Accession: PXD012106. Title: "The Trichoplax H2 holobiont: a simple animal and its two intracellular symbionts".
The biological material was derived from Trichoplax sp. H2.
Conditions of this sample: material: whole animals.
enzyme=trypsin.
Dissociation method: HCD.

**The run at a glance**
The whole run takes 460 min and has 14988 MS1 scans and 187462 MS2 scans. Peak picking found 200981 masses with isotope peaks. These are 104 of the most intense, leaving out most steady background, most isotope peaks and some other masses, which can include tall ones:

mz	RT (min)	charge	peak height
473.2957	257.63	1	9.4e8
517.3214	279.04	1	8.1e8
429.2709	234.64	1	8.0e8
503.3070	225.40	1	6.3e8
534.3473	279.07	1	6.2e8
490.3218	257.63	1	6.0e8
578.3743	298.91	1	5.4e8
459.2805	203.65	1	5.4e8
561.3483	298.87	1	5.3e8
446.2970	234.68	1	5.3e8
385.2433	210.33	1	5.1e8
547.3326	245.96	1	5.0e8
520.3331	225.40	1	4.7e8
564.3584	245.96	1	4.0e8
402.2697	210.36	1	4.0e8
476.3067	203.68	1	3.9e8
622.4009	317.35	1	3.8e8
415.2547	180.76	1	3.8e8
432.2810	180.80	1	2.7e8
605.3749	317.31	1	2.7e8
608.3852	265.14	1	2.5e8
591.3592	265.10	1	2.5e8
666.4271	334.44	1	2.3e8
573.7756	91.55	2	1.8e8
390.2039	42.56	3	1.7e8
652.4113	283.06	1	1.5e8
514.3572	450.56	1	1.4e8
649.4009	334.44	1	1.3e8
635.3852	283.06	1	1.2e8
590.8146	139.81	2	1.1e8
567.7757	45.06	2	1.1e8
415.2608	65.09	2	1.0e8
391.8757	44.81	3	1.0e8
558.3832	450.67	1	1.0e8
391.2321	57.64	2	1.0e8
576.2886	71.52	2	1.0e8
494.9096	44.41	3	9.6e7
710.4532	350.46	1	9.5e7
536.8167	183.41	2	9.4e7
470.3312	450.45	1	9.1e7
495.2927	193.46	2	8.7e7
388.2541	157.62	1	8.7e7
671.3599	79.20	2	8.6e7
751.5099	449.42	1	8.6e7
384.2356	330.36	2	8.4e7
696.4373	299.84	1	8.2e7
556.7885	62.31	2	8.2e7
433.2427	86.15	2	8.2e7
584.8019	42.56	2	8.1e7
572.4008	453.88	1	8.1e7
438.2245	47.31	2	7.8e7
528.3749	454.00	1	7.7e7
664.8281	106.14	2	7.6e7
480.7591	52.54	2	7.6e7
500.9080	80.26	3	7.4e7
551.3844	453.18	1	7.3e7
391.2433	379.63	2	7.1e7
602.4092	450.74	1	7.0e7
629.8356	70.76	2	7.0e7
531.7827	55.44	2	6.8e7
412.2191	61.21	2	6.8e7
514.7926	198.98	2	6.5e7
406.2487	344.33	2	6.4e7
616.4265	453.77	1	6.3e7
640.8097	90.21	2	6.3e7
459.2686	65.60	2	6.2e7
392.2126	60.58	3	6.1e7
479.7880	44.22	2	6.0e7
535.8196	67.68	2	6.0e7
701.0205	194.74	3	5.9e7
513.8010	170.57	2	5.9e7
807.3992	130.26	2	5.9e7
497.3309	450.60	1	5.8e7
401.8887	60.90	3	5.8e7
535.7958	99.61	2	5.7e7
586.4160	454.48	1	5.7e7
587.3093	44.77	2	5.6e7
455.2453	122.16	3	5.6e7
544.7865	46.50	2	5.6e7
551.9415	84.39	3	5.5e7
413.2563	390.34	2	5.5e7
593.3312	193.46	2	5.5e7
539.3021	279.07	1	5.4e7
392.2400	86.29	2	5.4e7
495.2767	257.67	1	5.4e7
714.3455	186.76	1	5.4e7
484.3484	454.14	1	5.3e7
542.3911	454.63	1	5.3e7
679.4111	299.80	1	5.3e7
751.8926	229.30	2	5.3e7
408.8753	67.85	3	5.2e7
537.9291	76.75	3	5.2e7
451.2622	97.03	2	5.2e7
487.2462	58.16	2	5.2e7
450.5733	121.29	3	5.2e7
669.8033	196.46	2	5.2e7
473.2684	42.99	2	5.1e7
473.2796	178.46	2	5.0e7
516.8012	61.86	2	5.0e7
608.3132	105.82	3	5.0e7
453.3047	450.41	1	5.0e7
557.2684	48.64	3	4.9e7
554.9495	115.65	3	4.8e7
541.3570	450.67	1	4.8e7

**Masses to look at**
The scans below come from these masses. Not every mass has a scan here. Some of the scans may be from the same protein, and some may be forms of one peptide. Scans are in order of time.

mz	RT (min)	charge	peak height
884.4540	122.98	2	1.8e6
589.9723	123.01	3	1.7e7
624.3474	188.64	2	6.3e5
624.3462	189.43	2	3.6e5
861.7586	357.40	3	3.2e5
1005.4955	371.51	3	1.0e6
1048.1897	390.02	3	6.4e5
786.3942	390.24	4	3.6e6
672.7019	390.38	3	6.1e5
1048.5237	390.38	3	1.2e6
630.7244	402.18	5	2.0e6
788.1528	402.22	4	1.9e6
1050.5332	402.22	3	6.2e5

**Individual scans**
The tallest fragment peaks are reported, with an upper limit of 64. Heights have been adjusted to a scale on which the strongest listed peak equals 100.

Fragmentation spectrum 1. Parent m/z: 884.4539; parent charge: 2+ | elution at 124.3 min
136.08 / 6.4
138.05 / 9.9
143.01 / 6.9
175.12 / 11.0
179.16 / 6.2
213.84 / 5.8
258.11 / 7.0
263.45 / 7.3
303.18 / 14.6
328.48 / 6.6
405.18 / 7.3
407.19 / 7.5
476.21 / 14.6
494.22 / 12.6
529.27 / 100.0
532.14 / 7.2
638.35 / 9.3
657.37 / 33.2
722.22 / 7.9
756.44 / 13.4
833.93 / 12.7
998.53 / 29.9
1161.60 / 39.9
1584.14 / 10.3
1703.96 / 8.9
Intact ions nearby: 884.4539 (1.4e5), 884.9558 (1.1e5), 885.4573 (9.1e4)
What each peak is: 175.12 y1 +R, 303.18 y2 +Q, 529.27 y4 +PE, 657.37 y5 +K, 756.44 y6 +V, 998.53 y8 +NQ, 1161.60 y9 +Y, 833.93 y14++, 494.22 b5, 258.11 b3-H2O, 405.18 b4-H2O, 476.21 b5-H2O, 136.08 Y immonium
Leading candidate: TSSFAIYNQVKPEQR
Chance of being right: 99%
Could also be: none in contention
Protein: Xaa-Pro aminopeptidase 1 (TRIADDRAFT_64367, B3SBN7, Trichoplax adhaerens)

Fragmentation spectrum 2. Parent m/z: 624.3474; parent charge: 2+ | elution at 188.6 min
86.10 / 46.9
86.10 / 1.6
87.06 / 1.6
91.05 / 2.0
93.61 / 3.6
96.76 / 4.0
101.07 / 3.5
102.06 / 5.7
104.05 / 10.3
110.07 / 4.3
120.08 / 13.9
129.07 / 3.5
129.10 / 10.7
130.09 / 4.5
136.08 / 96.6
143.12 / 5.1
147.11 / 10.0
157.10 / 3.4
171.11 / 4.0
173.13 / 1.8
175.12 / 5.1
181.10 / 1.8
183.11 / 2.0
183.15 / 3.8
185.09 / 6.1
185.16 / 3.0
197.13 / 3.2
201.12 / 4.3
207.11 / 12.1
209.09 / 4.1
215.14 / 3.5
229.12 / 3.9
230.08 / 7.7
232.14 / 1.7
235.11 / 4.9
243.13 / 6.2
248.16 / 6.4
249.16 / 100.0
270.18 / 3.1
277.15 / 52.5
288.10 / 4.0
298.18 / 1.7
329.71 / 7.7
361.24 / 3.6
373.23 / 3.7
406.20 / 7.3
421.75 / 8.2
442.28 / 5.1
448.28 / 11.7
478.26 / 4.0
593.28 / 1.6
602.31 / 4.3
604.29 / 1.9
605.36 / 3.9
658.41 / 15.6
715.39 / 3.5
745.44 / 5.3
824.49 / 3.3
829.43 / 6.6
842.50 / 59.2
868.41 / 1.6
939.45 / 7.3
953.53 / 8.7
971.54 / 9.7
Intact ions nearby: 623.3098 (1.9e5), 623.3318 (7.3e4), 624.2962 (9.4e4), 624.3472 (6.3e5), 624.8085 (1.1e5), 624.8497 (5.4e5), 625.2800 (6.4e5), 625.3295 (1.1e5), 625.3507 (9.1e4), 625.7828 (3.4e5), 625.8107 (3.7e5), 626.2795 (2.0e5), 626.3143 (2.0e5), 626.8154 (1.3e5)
What each peak is: 147.11 y1 +K, 248.16 y2 +T, 361.24 y3 +L, 448.28 y4 +S, 658.41 y6 +PI, 329.71 y6++, 745.44 y7 +S, 373.23 y7++, 842.50 y8 +P, 421.75 y8++, 971.54 y9 +E, 277.15 b2 +YL, 406.20 b3 +E, 129.10 y1-H2O, 130.09 y1-NH3, 824.49 y8-H2O, 953.53 y9-H2O, 249.16 a2, 157.10 internal-PS-CO, 173.13 internal-IS-CO, 183.11 internal-IS-H2O, 185.09 internal-PS, 197.13 internal-LT-H2O, 201.12 internal-IS, 215.14 internal-LT, 243.13 internal-LE, 298.18 internal-SPI, 86.10 L/I immonium, 102.06 E immonium, 136.08 Y immonium
Leading candidate: YLEPSPISLTK
Chance of being right: 99%
Could also be: none in contention
Protein: Xaa-Pro aminopeptidase 1 (TRIADDRAFT_64367, B3SBN7, Trichoplax adhaerens)

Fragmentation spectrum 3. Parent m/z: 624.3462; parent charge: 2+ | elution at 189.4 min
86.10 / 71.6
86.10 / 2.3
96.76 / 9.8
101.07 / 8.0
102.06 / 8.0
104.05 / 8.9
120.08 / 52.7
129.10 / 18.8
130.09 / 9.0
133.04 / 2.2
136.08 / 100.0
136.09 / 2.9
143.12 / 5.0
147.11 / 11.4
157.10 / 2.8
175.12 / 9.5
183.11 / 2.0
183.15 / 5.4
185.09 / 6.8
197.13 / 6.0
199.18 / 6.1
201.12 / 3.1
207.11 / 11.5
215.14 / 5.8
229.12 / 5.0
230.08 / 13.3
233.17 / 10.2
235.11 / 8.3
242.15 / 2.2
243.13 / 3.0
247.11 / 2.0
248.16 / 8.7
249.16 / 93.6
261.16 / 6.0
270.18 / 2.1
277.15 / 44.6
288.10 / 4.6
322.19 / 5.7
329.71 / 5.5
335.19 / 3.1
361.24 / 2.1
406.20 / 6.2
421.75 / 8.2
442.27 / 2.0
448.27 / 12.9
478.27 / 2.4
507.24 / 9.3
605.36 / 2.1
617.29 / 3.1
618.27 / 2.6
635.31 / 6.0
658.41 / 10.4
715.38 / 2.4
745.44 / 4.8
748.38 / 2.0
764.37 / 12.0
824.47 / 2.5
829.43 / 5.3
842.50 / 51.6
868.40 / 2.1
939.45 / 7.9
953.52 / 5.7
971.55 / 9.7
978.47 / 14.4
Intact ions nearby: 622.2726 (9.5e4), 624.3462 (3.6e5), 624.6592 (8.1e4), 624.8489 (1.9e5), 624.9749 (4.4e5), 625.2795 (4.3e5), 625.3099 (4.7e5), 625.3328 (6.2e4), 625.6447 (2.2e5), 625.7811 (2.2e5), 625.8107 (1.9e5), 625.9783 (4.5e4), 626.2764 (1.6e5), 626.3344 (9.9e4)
The same precursor as scan 2. The peaks in common include that scan's y3, y4, y6, y6++, y7, y8, y8++ and y9.
What each peak is: 147.11 y1 +K, 248.16 y2 +T, 361.24 y3 +L, 448.27 y4 +S, 658.41 y6 +PI, 329.71 y6++, 745.44 y7 +S, 842.50 y8 +P, 421.75 y8++, 971.55 y9 +E, 277.15 b2 +YL, 406.20 b3 +E, 129.10 y1-H2O, 130.09 y1-NH3, 824.47 y8-H2O, 953.52 y9-H2O, 249.16 a2, 157.10 internal-PS-CO, 183.11 internal-IS-H2O, 185.09 internal-PS, 197.13 internal-LT-H2O, 201.12 internal-IS, 215.14 internal-LT, 243.13 internal-LE, 86.10 L/I immonium, 102.06 E immonium, 136.08 Y immonium
Leading candidate: YLEPSPISLTK
Chance of being right: 99%
Could also be: none in contention
Protein: Xaa-Pro aminopeptidase 1 (TRIADDRAFT_64367, B3SBN7, Trichoplax adhaerens)

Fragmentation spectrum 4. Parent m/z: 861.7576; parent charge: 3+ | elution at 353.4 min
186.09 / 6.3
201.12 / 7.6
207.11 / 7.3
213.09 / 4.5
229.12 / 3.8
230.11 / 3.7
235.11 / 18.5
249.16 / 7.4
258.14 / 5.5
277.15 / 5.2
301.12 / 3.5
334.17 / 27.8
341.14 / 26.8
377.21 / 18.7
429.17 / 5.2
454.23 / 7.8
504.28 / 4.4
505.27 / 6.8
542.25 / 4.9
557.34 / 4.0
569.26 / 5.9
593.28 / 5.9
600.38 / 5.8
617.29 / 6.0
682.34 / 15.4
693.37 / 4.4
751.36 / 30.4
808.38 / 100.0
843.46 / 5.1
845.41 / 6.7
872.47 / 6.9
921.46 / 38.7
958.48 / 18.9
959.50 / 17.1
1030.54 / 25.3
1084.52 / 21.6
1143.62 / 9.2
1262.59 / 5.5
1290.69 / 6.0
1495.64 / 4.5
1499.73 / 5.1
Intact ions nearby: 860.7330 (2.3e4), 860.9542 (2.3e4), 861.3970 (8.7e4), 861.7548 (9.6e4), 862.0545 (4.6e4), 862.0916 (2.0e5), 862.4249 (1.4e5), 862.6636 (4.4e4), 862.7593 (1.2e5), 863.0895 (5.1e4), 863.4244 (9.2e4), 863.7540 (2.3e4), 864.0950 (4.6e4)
What each peak is: 377.21 y3 +TTR, 593.28 y5 +TD, 751.36 y7 +GT, 808.38 y8 +G, 921.46 y9 +L, 1084.52 y10 +Y, 229.12 b2 +LD, 569.26 b5 +PDQ, 682.34 b6 +I, 845.41 b7 +Y, 958.48 b8 +L, 1499.73 b14, 1495.64 y15-NH3, 201.12 a2, 186.09 internal-GQ, 213.09 internal-DP, 249.16 internal-IY-CO, 277.15 internal-IY, 334.17 internal-YLG, 341.14 internal-PDQ, 454.23 internal-PDQI, 505.27 internal-YLLD, 617.29 internal-PDQIY
Leading candidate: LDPDQIYLLDAGGQYLGGTTDTTR
Chance of being right: 90%
Could also be: none in contention
Protein: Xaa-Pro aminopeptidase 1 (TRIADDRAFT_64367, B3SBN7, Trichoplax adhaerens)

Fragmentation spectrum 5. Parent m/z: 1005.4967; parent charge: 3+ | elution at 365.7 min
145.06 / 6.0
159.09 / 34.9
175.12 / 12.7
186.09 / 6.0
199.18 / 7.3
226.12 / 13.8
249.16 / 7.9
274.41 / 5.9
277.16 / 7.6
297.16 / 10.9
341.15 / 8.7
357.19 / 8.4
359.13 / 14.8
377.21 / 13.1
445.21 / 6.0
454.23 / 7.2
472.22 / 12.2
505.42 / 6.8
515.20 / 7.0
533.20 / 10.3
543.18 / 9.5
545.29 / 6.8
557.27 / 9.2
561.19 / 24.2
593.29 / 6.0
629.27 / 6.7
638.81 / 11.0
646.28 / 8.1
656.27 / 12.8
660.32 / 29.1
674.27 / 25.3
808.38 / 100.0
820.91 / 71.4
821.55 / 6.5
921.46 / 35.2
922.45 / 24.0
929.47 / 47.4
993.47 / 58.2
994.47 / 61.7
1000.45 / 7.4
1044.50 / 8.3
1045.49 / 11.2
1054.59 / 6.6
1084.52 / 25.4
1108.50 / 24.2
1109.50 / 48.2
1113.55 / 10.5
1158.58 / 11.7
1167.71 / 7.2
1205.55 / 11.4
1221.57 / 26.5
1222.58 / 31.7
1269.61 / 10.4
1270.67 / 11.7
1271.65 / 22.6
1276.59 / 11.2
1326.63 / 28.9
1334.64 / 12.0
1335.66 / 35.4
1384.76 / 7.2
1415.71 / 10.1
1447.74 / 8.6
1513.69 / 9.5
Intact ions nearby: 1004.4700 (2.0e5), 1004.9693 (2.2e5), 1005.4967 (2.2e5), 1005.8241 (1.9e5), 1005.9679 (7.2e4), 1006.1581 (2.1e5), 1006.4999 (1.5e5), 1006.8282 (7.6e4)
Against scan 4, this peptide measures about 431.22 Da heavier. The peaks in common include that scan's y3, y5, y8, y9 and y10. Moved by the same mass: that scan's b6 to 1113.55 (b10 here).
What each peak is: 175.12 y1 +R, 377.21 y3 +TT, 593.29 y5 +TD, 808.38 y8 +GGT, 921.46 y9 +L, 1084.52 y10 +Y, 1269.61 y12 +GQ, 1326.63 y13 +G, 545.29 b5, 660.32 b6 +D, 1000.45 b9 +PDQ, 1113.55 b10 +I, 557.27 b10++, 1276.59 b11 +Y, 638.81 b11++, 186.09 internal-AGG, 341.15 internal-PDQ
Leading candidate: SDTKLDPDQIYLLDAGGQYLGGTTDTTR
Chance of being right: 90%
Could also be: none in contention
Protein: Xaa-Pro aminopeptidase 1 (TRIADDRAFT_64367, B3SBN7, Trichoplax adhaerens)

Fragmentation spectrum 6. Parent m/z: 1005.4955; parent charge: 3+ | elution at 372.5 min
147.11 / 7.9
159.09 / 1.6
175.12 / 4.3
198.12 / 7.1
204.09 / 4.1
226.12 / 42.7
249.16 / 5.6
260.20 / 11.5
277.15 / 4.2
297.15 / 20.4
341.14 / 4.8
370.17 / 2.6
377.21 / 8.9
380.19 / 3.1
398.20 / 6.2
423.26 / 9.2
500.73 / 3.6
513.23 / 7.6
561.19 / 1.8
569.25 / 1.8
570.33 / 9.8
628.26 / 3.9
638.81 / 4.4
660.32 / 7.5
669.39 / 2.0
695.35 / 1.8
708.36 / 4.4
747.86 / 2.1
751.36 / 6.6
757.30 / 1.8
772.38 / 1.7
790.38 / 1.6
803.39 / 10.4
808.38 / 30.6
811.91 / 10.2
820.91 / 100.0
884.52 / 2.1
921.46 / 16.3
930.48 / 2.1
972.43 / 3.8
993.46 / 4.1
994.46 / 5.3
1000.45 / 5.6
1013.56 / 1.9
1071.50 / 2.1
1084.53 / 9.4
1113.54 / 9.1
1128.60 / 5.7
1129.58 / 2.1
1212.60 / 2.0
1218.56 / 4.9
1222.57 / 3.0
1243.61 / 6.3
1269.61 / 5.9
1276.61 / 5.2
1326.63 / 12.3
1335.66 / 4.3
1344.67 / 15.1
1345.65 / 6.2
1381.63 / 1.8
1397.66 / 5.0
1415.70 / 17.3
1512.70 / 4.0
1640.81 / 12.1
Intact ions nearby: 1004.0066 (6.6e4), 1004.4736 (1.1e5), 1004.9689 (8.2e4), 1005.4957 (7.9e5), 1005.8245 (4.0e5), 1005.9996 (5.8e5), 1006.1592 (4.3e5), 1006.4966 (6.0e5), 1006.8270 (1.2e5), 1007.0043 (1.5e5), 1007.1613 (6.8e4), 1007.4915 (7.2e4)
The same precursor as scan 5, but 7 min later. The peaks in common include scan 5's b11++, y1, y3, y8, y9, y10, y12 and y13.
What each peak is: 175.12 y1 +R, 377.21 y3 +TT, 751.36 y7, 808.38 y8 +G, 921.46 y9 +L, 1084.53 y10 +Y, 1269.61 y12 +GQ, 1326.63 y13 +G, 1397.66 y14 +A, 1512.70 y15 +D, 660.32 b6, 1000.45 b9 +PDQ, 500.73 b9++, 1113.54 b10 +I, 1276.61 b11 +Y, 638.81 b11++, 695.35 b12++ +L, 341.14 internal-PDQ
Leading candidate: SDTKLDPDQIYLLDAGGQYLGGTTDTTR
Chance of being right: 99%
Could also be: none in contention
Protein: Xaa-Pro aminopeptidase 1 (TRIADDRAFT_64367, B3SBN7, Trichoplax adhaerens)

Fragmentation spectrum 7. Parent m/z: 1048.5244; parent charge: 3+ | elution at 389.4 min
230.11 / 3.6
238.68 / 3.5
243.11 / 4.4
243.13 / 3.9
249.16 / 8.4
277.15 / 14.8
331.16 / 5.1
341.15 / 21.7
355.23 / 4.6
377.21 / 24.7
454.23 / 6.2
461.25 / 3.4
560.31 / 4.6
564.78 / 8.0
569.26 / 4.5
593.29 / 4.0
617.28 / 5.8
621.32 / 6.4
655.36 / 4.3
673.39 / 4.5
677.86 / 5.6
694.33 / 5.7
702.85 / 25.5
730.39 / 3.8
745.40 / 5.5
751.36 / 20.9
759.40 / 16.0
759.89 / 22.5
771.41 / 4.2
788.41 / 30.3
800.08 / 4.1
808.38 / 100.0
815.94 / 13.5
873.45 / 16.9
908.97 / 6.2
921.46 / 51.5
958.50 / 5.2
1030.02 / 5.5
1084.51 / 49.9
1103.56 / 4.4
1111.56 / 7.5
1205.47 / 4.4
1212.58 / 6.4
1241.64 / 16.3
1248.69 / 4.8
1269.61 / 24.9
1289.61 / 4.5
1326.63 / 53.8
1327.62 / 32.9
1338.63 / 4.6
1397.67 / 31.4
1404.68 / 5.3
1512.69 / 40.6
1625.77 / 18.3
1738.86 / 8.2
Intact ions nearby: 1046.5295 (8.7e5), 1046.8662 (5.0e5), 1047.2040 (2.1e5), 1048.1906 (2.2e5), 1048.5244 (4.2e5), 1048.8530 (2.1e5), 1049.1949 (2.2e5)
What each peak is: 377.21 y3 +TTR, 593.29 y5 +TD, 694.33 y6 +T, 751.36 y7 +G, 808.38 y8 +G, 921.46 y9 +L, 1084.51 y10 +Y, 1212.58 y11 +Q, 1269.61 y12 +G, 1326.63 y13 +G, 1397.67 y14 +A, 1512.69 y15 +D, 1625.77 y16 +L, 1738.86 y17 +L, 331.16 b3 +KSD, 560.31 b5 +TK, 673.39 b6 +L, 788.41 b7 +D, 564.78 b10++ +PDQ, 1241.64 b11 +I, 621.32 b11++, 1404.68 b12 +Y, 702.85 b12++, 759.40 b13++ +L, 815.94 b14++ +L, 873.45 b15++ +D, 908.97 b16++ +A, 1030.02 b19++ +GGQ, 1111.56 b20++ +Y, 243.11 internal-GGQ, 249.16 internal-IY-CO, 277.15 internal-IY, 341.15 internal-PDQ, 454.23 internal-PDQI
Leading candidate: KSDTKLDPDQIYLLDAGGQYLGGTTDTTR selected as M+1
Chance of being right: 99%
Could also be: none in contention
Protein: Xaa-Pro aminopeptidase 1 (TRIADDRAFT_64367, B3SBN7, Trichoplax adhaerens)

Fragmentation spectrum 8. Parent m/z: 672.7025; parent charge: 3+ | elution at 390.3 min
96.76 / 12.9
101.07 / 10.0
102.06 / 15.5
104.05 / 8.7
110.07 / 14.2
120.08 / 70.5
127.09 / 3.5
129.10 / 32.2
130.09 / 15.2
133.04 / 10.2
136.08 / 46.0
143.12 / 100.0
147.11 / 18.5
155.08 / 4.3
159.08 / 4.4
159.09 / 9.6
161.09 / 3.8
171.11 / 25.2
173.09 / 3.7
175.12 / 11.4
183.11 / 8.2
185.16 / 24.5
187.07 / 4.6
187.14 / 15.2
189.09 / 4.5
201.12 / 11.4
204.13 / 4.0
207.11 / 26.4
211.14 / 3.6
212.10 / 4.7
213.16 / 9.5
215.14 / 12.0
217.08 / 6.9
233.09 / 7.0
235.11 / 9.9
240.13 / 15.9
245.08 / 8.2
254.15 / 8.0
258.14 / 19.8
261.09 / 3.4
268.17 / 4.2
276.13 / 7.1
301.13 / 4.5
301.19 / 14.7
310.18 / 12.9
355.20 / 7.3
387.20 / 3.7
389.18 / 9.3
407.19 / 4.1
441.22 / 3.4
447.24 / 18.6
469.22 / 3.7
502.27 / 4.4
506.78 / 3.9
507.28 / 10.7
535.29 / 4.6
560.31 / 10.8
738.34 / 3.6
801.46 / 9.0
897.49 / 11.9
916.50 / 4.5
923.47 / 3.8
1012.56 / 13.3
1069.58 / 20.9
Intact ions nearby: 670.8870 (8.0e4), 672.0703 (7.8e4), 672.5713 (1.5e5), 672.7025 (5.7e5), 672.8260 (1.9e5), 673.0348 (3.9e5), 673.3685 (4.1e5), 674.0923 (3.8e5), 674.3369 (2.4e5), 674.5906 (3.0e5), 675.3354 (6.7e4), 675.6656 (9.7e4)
What each peak is: 147.11 y1 +K, 310.18 y2 +Y, 447.24 y3 +H, 560.31 y4 +I, 801.46 y7 +GAI, 1012.56 y9 +PN, 506.78 y9++, 1069.58 y10 +G, 535.29 y10++, 171.11 b2 +GL, 258.14 b3 +S, 129.10 y1-H2O, 130.09 y1-NH3, 240.13 b3-H2O, 387.20 b4-H2O, 143.12 a2, 127.09 internal-GP-CO, 155.08 internal-GP, 159.08 internal-SA, 173.09 internal-AT, 183.11 internal-LS-H2O, 187.14 internal-TI-CO, 201.12 internal-LS, 207.11 internal-SF-CO, 212.10 internal-PN, 215.14 internal-TI, 235.11 internal-SF, 254.15 internal-VGP, 301.13 internal-HY, 407.19 internal-SFAT, 110.07 H immonium, 120.08 F immonium, 136.08 Y immonium
Leading candidate: GLSFATISAVGPNGAIIHYK
Chance of being right: 90%
Could also be: none in contention
Protein: Xaa-Pro aminopeptidase 1 (TRIADDRAFT_64367, B3SBN7, Trichoplax adhaerens)

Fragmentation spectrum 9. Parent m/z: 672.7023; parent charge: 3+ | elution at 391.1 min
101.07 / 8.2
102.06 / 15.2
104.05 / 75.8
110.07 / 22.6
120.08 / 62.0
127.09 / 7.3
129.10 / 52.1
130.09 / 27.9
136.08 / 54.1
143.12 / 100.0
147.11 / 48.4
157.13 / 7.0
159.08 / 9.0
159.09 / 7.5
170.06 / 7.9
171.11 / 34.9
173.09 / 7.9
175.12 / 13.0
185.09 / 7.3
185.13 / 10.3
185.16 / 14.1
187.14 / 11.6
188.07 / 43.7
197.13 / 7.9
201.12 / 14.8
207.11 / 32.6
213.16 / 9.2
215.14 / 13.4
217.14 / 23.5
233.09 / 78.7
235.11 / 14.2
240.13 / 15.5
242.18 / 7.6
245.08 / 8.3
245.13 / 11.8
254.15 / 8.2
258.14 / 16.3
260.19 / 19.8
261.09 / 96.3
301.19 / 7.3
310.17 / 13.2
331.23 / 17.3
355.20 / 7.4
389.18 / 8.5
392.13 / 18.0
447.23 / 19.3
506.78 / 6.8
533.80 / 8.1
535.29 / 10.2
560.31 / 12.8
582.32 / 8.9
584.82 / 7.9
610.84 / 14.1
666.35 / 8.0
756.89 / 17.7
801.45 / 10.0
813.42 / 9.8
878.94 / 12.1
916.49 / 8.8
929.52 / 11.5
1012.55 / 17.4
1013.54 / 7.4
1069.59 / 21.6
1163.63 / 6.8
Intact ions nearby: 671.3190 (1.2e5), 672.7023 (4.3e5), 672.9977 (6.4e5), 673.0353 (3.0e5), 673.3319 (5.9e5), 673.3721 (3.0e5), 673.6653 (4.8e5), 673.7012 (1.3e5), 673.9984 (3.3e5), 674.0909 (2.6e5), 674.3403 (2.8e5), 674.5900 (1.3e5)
Same precursor as scan 8. Shared peaks include that scan's y2, y3, y4, y7, y9, y9++, y10 and y10++.
What each peak is: 147.11 y1 +K, 310.17 y2 +Y, 447.23 y3 +H, 560.31 y4 +I, 801.45 y7 +GAI, 1012.55 y9 +PN, 506.78 y9++, 1069.59 y10 +G, 535.29 y10++, 584.82 y11++ +V, 171.11 b2 +GL, 258.14 b3 +S, 129.10 y1-H2O, 130.09 y1-NH3, 240.13 b3-H2O, 929.52 b10-H2O, 143.12 a2, 254.15 internal-VGP, 110.07 H immonium, 120.08 F immonium, 136.08 Y immonium
Leading candidate: GLSFATISAVGPNGAIIHYK
Chance of being right: 99%
Could also be: none in contention
Protein: Xaa-Pro aminopeptidase 1 (TRIADDRAFT_64367, B3SBN7, Trichoplax adhaerens)

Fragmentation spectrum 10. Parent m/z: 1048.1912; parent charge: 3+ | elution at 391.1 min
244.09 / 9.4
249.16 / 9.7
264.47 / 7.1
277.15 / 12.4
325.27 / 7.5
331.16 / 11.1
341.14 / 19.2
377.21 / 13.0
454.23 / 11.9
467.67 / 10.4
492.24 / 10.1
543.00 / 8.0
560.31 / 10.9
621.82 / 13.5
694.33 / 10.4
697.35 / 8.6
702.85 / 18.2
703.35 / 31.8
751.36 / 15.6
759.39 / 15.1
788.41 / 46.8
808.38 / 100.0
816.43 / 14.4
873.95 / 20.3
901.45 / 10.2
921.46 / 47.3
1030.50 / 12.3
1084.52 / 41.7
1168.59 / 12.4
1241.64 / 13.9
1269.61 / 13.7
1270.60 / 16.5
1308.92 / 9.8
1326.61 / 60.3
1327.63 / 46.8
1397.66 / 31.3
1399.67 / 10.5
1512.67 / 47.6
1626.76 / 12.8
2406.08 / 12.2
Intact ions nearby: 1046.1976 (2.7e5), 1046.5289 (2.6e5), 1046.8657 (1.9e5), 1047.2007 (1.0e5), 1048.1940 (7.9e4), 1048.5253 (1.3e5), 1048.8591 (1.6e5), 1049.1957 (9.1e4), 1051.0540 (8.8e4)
Relative to scan 5, this peptide measures about 128.08 Da heavier. Recurring here: scan 5's y3, y8, y9, y10, y12 and y13. Moved by the same mass, divided by the ion's charge: that scan's b6 to 788.41 (b7 here), b10 to 1241.64 (b11 here), b11++ to 702.85 (b12++ here).
What each peak is: 377.21 y3 +TTR, 492.24 y4 +D, 694.33 y6 +TT, 751.36 y7 +G, 808.38 y8 +G, 921.46 y9 +L, 1084.52 y10 +Y, 1269.61 y12 +GQ, 1326.61 y13 +G, 1397.66 y14 +A, 1512.67 y15 +D, 331.16 b3 +KSD, 560.31 b5 +TK, 788.41 b7 +LD, 1241.64 b11, 702.85 b12++ +Y, 759.39 b13++ +L, 244.09 internal-DQ, 249.16 internal-IY-CO, 277.15 internal-IY, 341.14 internal-PDQ, 454.23 internal-PDQI, 1270.60 y12 isotope
Leading candidate: KSDTKLDPDQIYLLDAGGQYLGGTTDTTR
Chance of being right: 99%
Could also be: none in contention
Protein: Xaa-Pro aminopeptidase 1 (TRIADDRAFT_64367, B3SBN7, Trichoplax adhaerens)

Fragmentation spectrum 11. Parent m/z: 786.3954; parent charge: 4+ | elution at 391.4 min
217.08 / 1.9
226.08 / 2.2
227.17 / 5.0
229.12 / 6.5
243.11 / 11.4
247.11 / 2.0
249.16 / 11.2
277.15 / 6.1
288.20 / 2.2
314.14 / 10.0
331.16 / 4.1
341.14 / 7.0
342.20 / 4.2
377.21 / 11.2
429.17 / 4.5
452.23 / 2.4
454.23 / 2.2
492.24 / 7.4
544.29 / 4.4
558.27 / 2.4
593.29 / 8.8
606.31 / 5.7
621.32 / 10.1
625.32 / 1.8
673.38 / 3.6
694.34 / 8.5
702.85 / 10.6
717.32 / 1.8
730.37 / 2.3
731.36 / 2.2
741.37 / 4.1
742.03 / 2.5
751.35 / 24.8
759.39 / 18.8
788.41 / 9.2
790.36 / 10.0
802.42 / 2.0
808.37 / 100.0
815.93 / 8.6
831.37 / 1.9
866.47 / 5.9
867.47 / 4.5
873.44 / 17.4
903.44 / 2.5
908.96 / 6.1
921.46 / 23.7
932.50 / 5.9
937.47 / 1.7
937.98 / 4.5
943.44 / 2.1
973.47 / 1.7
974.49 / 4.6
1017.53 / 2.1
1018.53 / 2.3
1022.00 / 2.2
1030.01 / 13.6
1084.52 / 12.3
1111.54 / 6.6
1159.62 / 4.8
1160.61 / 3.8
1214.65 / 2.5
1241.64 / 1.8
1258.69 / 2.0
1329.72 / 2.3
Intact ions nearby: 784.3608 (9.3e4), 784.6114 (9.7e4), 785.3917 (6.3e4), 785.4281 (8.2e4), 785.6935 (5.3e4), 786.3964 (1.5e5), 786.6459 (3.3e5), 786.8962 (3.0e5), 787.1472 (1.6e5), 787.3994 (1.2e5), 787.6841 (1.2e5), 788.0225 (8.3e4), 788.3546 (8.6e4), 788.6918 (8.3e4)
Same neutral mass as scan 10, in a different charge state and at about the same time. Recurring here: that scan's b13++, y3, y4, y6, y7, y8, y9 and y10.
What each peak is: 377.21 y3 +TTR, 492.24 y4 +D, 593.29 y5 +T, 694.34 y6 +T, 751.35 y7 +G, 808.37 y8 +G, 921.46 y9 +L, 1084.52 y10 +Y, 331.16 b3 +KSD, 673.38 b6 +TKL, 788.41 b7 +D, 1241.64 b11, 621.32 b11++, 702.85 b12++ +Y, 759.39 b13++ +L, 815.93 b14++ +L, 544.29 b14+++, 873.44 b15++ +D, 908.96 b16++ +A, 606.31 b16+++, 937.47 b17++ +G, 625.32 b17+++, 1030.01 b19++ +GQ, 1111.54 b20++ +Y, 741.37 b20+++, 790.36 y8-H2O, 903.44 y9-H2O, 452.23 y9-H2O++, 867.47 b8-H2O, 217.08 internal-DT, 227.17 internal-LL, 229.12 internal-LD, 243.11 internal-GGQ, 249.16 internal-IY-CO, 277.15 internal-IY, 314.14 internal-AGGQ, 341.14 internal-PDQ, 342.20 internal-LLD, 454.23 internal-PDQI, 730.37 internal-PDQIYL
Leading candidate: KSDTKLDPDQIYLLDAGGQYLGGTTDTTR
Chance of being right: 99%
Could also be: none in contention
Protein: Xaa-Pro aminopeptidase 1 (TRIADDRAFT_64367, B3SBN7, Trichoplax adhaerens)

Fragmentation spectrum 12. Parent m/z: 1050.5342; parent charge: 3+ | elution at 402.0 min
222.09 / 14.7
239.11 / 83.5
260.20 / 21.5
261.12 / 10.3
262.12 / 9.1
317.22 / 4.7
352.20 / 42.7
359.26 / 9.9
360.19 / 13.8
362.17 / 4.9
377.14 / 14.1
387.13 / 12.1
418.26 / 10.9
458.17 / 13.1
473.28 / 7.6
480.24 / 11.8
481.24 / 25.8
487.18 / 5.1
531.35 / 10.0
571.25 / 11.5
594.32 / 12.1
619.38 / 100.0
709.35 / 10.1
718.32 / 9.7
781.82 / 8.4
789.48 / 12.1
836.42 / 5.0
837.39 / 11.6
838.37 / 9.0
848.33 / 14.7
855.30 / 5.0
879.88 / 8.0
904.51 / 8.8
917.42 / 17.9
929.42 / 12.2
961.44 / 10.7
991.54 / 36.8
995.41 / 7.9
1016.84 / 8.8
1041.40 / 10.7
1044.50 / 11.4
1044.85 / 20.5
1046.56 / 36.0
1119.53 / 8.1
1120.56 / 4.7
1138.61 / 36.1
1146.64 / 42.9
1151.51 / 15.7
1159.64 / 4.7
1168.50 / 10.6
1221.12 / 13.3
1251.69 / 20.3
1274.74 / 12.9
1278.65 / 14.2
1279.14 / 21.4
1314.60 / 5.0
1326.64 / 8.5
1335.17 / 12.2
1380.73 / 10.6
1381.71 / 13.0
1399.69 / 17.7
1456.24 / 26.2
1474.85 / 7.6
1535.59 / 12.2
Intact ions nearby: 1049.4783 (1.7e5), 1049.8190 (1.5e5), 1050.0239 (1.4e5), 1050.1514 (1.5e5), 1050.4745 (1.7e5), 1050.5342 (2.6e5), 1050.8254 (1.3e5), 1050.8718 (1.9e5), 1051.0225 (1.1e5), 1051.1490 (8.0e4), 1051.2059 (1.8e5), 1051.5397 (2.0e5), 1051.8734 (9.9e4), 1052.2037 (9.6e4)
What each peak is: 260.20 y2 +IK, 317.22 y3 +G, 418.26 y4 +T, 531.35 y5 +L, 1146.64 y10, 1274.74 y11 +K, 1474.85 y13 +TV, 991.54 y17++, 1221.12 y21++, 1335.17 y23++ +LD, 1399.69 y24++ +E, 1456.24 y25++ +L, 1016.84 y26+++ +H, 239.11 b2 +TH, 352.20 b3 +L, 481.24 b4 +E, 594.32 b5 +L, 709.35 b6 +D, 1168.50 b10, 781.82 b13++ +PHC(cam), 879.88 b15-H2O++, 929.42 b16-H2O++, 1044.85 prec-NH3+++, 261.12 internal-PY
Leading candidate: THLELDNC(cam)ANPHC(cam)ITVKPYNQILTGIK
Chance of being right: 99%
Could also be: none in contention
Protein: Xaa-Pro aminopeptidase 1 (TRIADDRAFT_64367, B3SBN7, Trichoplax adhaerens)

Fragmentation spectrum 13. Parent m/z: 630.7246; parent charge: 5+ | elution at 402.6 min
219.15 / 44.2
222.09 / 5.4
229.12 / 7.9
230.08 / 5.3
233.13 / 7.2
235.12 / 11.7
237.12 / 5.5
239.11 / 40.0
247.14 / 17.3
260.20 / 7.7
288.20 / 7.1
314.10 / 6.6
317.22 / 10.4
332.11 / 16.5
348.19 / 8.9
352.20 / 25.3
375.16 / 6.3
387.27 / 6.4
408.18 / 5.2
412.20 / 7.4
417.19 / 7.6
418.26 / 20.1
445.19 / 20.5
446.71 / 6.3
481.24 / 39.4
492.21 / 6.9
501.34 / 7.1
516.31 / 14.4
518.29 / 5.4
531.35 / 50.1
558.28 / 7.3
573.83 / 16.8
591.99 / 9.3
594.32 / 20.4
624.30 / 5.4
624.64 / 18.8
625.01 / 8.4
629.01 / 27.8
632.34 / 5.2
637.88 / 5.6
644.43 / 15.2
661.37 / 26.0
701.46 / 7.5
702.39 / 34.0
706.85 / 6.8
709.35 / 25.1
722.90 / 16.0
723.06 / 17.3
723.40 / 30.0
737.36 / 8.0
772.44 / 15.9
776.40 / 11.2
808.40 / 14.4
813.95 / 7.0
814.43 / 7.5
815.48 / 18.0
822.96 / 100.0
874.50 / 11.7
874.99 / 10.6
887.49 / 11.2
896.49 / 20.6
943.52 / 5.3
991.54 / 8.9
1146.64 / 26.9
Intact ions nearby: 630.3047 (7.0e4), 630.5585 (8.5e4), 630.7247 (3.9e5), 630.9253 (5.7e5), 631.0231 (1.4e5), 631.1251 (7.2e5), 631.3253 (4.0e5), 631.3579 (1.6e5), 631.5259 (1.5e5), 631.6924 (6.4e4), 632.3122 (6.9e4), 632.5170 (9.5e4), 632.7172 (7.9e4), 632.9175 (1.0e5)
Same neutral mass as scan 12, in a different charge state. The peaks in common include that scan's b5, b6, y2, y3, y4, y5, y10 and y17++.
What each peak is: 260.20 y2 +IK, 317.22 y3 +G, 418.26 y4 +T, 531.35 y5 +L, 644.43 y6 +I, 1146.64 y10, 573.83 y10++, 874.50 y15++, 629.01 y16+++ +H, 991.54 y17++ +P, 661.37 y17+++, 723.06 y19+++ +AN, 776.40 y20+++ +C(cam), 239.11 b2 +TH, 352.20 b3 +L, 481.24 b4 +E, 594.32 b5 +L, 709.35 b6 +D, 412.20 b7++ +N, 492.21 b8++ +C(cam), 229.12 internal-LD, 230.08 internal-DN, 235.12 internal-PH, 375.16 internal-PYN, 723.40 y19+++ isotope
Leading candidate: THLELDNC(cam)ANPHC(cam)ITVKPYNQILTGIK
Chance of being right: 99%
Could also be: none in contention
Protein: Xaa-Pro aminopeptidase 1 (TRIADDRAFT_64367, B3SBN7, Trichoplax adhaerens)

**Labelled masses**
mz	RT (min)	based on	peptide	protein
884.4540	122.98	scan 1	TSSFAIYNQVKPEQR	Xaa-Pro aminopeptidase 1 (B3SBN7)
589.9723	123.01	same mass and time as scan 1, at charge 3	TSSFAIYNQVKPEQR	Xaa-Pro aminopeptidase 1 (B3SBN7)
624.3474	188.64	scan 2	YLEPSPISLTK	Xaa-Pro aminopeptidase 1 (B3SBN7)
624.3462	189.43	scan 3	YLEPSPISLTK	Xaa-Pro aminopeptidase 1 (B3SBN7)
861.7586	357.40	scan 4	LDPDQIYLLDAGGQYLGGTTDTTR	Xaa-Pro aminopeptidase 1 (B3SBN7)
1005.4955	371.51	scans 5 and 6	SDTKLDPDQIYLLDAGGQYLGGTTDTTR	Xaa-Pro aminopeptidase 1 (B3SBN7)
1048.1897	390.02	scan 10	KSDTKLDPDQIYLLDAGGQYLGGTTDTTR	Xaa-Pro aminopeptidase 1 (B3SBN7)
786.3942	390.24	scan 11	KSDTKLDPDQIYLLDAGGQYLGGTTDTTR	Xaa-Pro aminopeptidase 1 (B3SBN7)
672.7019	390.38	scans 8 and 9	GLSFATISAVGPNGAIIHYK	Xaa-Pro aminopeptidase 1 (B3SBN7)
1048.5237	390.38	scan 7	KSDTKLDPDQIYLLDAGGQYLGGTTDTTR selected as M+1	Xaa-Pro aminopeptidase 1 (B3SBN7)
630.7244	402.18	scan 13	THLELDNC(cam)ANPHC(cam)ITVKPYNQILTGIK	Xaa-Pro aminopeptidase 1 (B3SBN7)
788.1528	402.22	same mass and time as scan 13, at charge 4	THLELDNC(cam)ANPHC(cam)ITVKPYNQILTGIK	Xaa-Pro aminopeptidase 1 (B3SBN7)
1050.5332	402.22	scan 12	THLELDNC(cam)ANPHC(cam)ITVKPYNQILTGIK	Xaa-Pro aminopeptidase 1 (B3SBN7)

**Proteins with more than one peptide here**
- Scans 1, 2, 3, 4, 5, 6, 7, 8, 9, 10, 11, 12 and 13: 7 peptides of Xaa-Pro aminopeptidase 1 (TRIADDRAFT_64367, B3SBN7, Trichoplax adhaerens). These scans cover residues 277-303, 320-345, 407-426 and 430-458 of its 690 residues.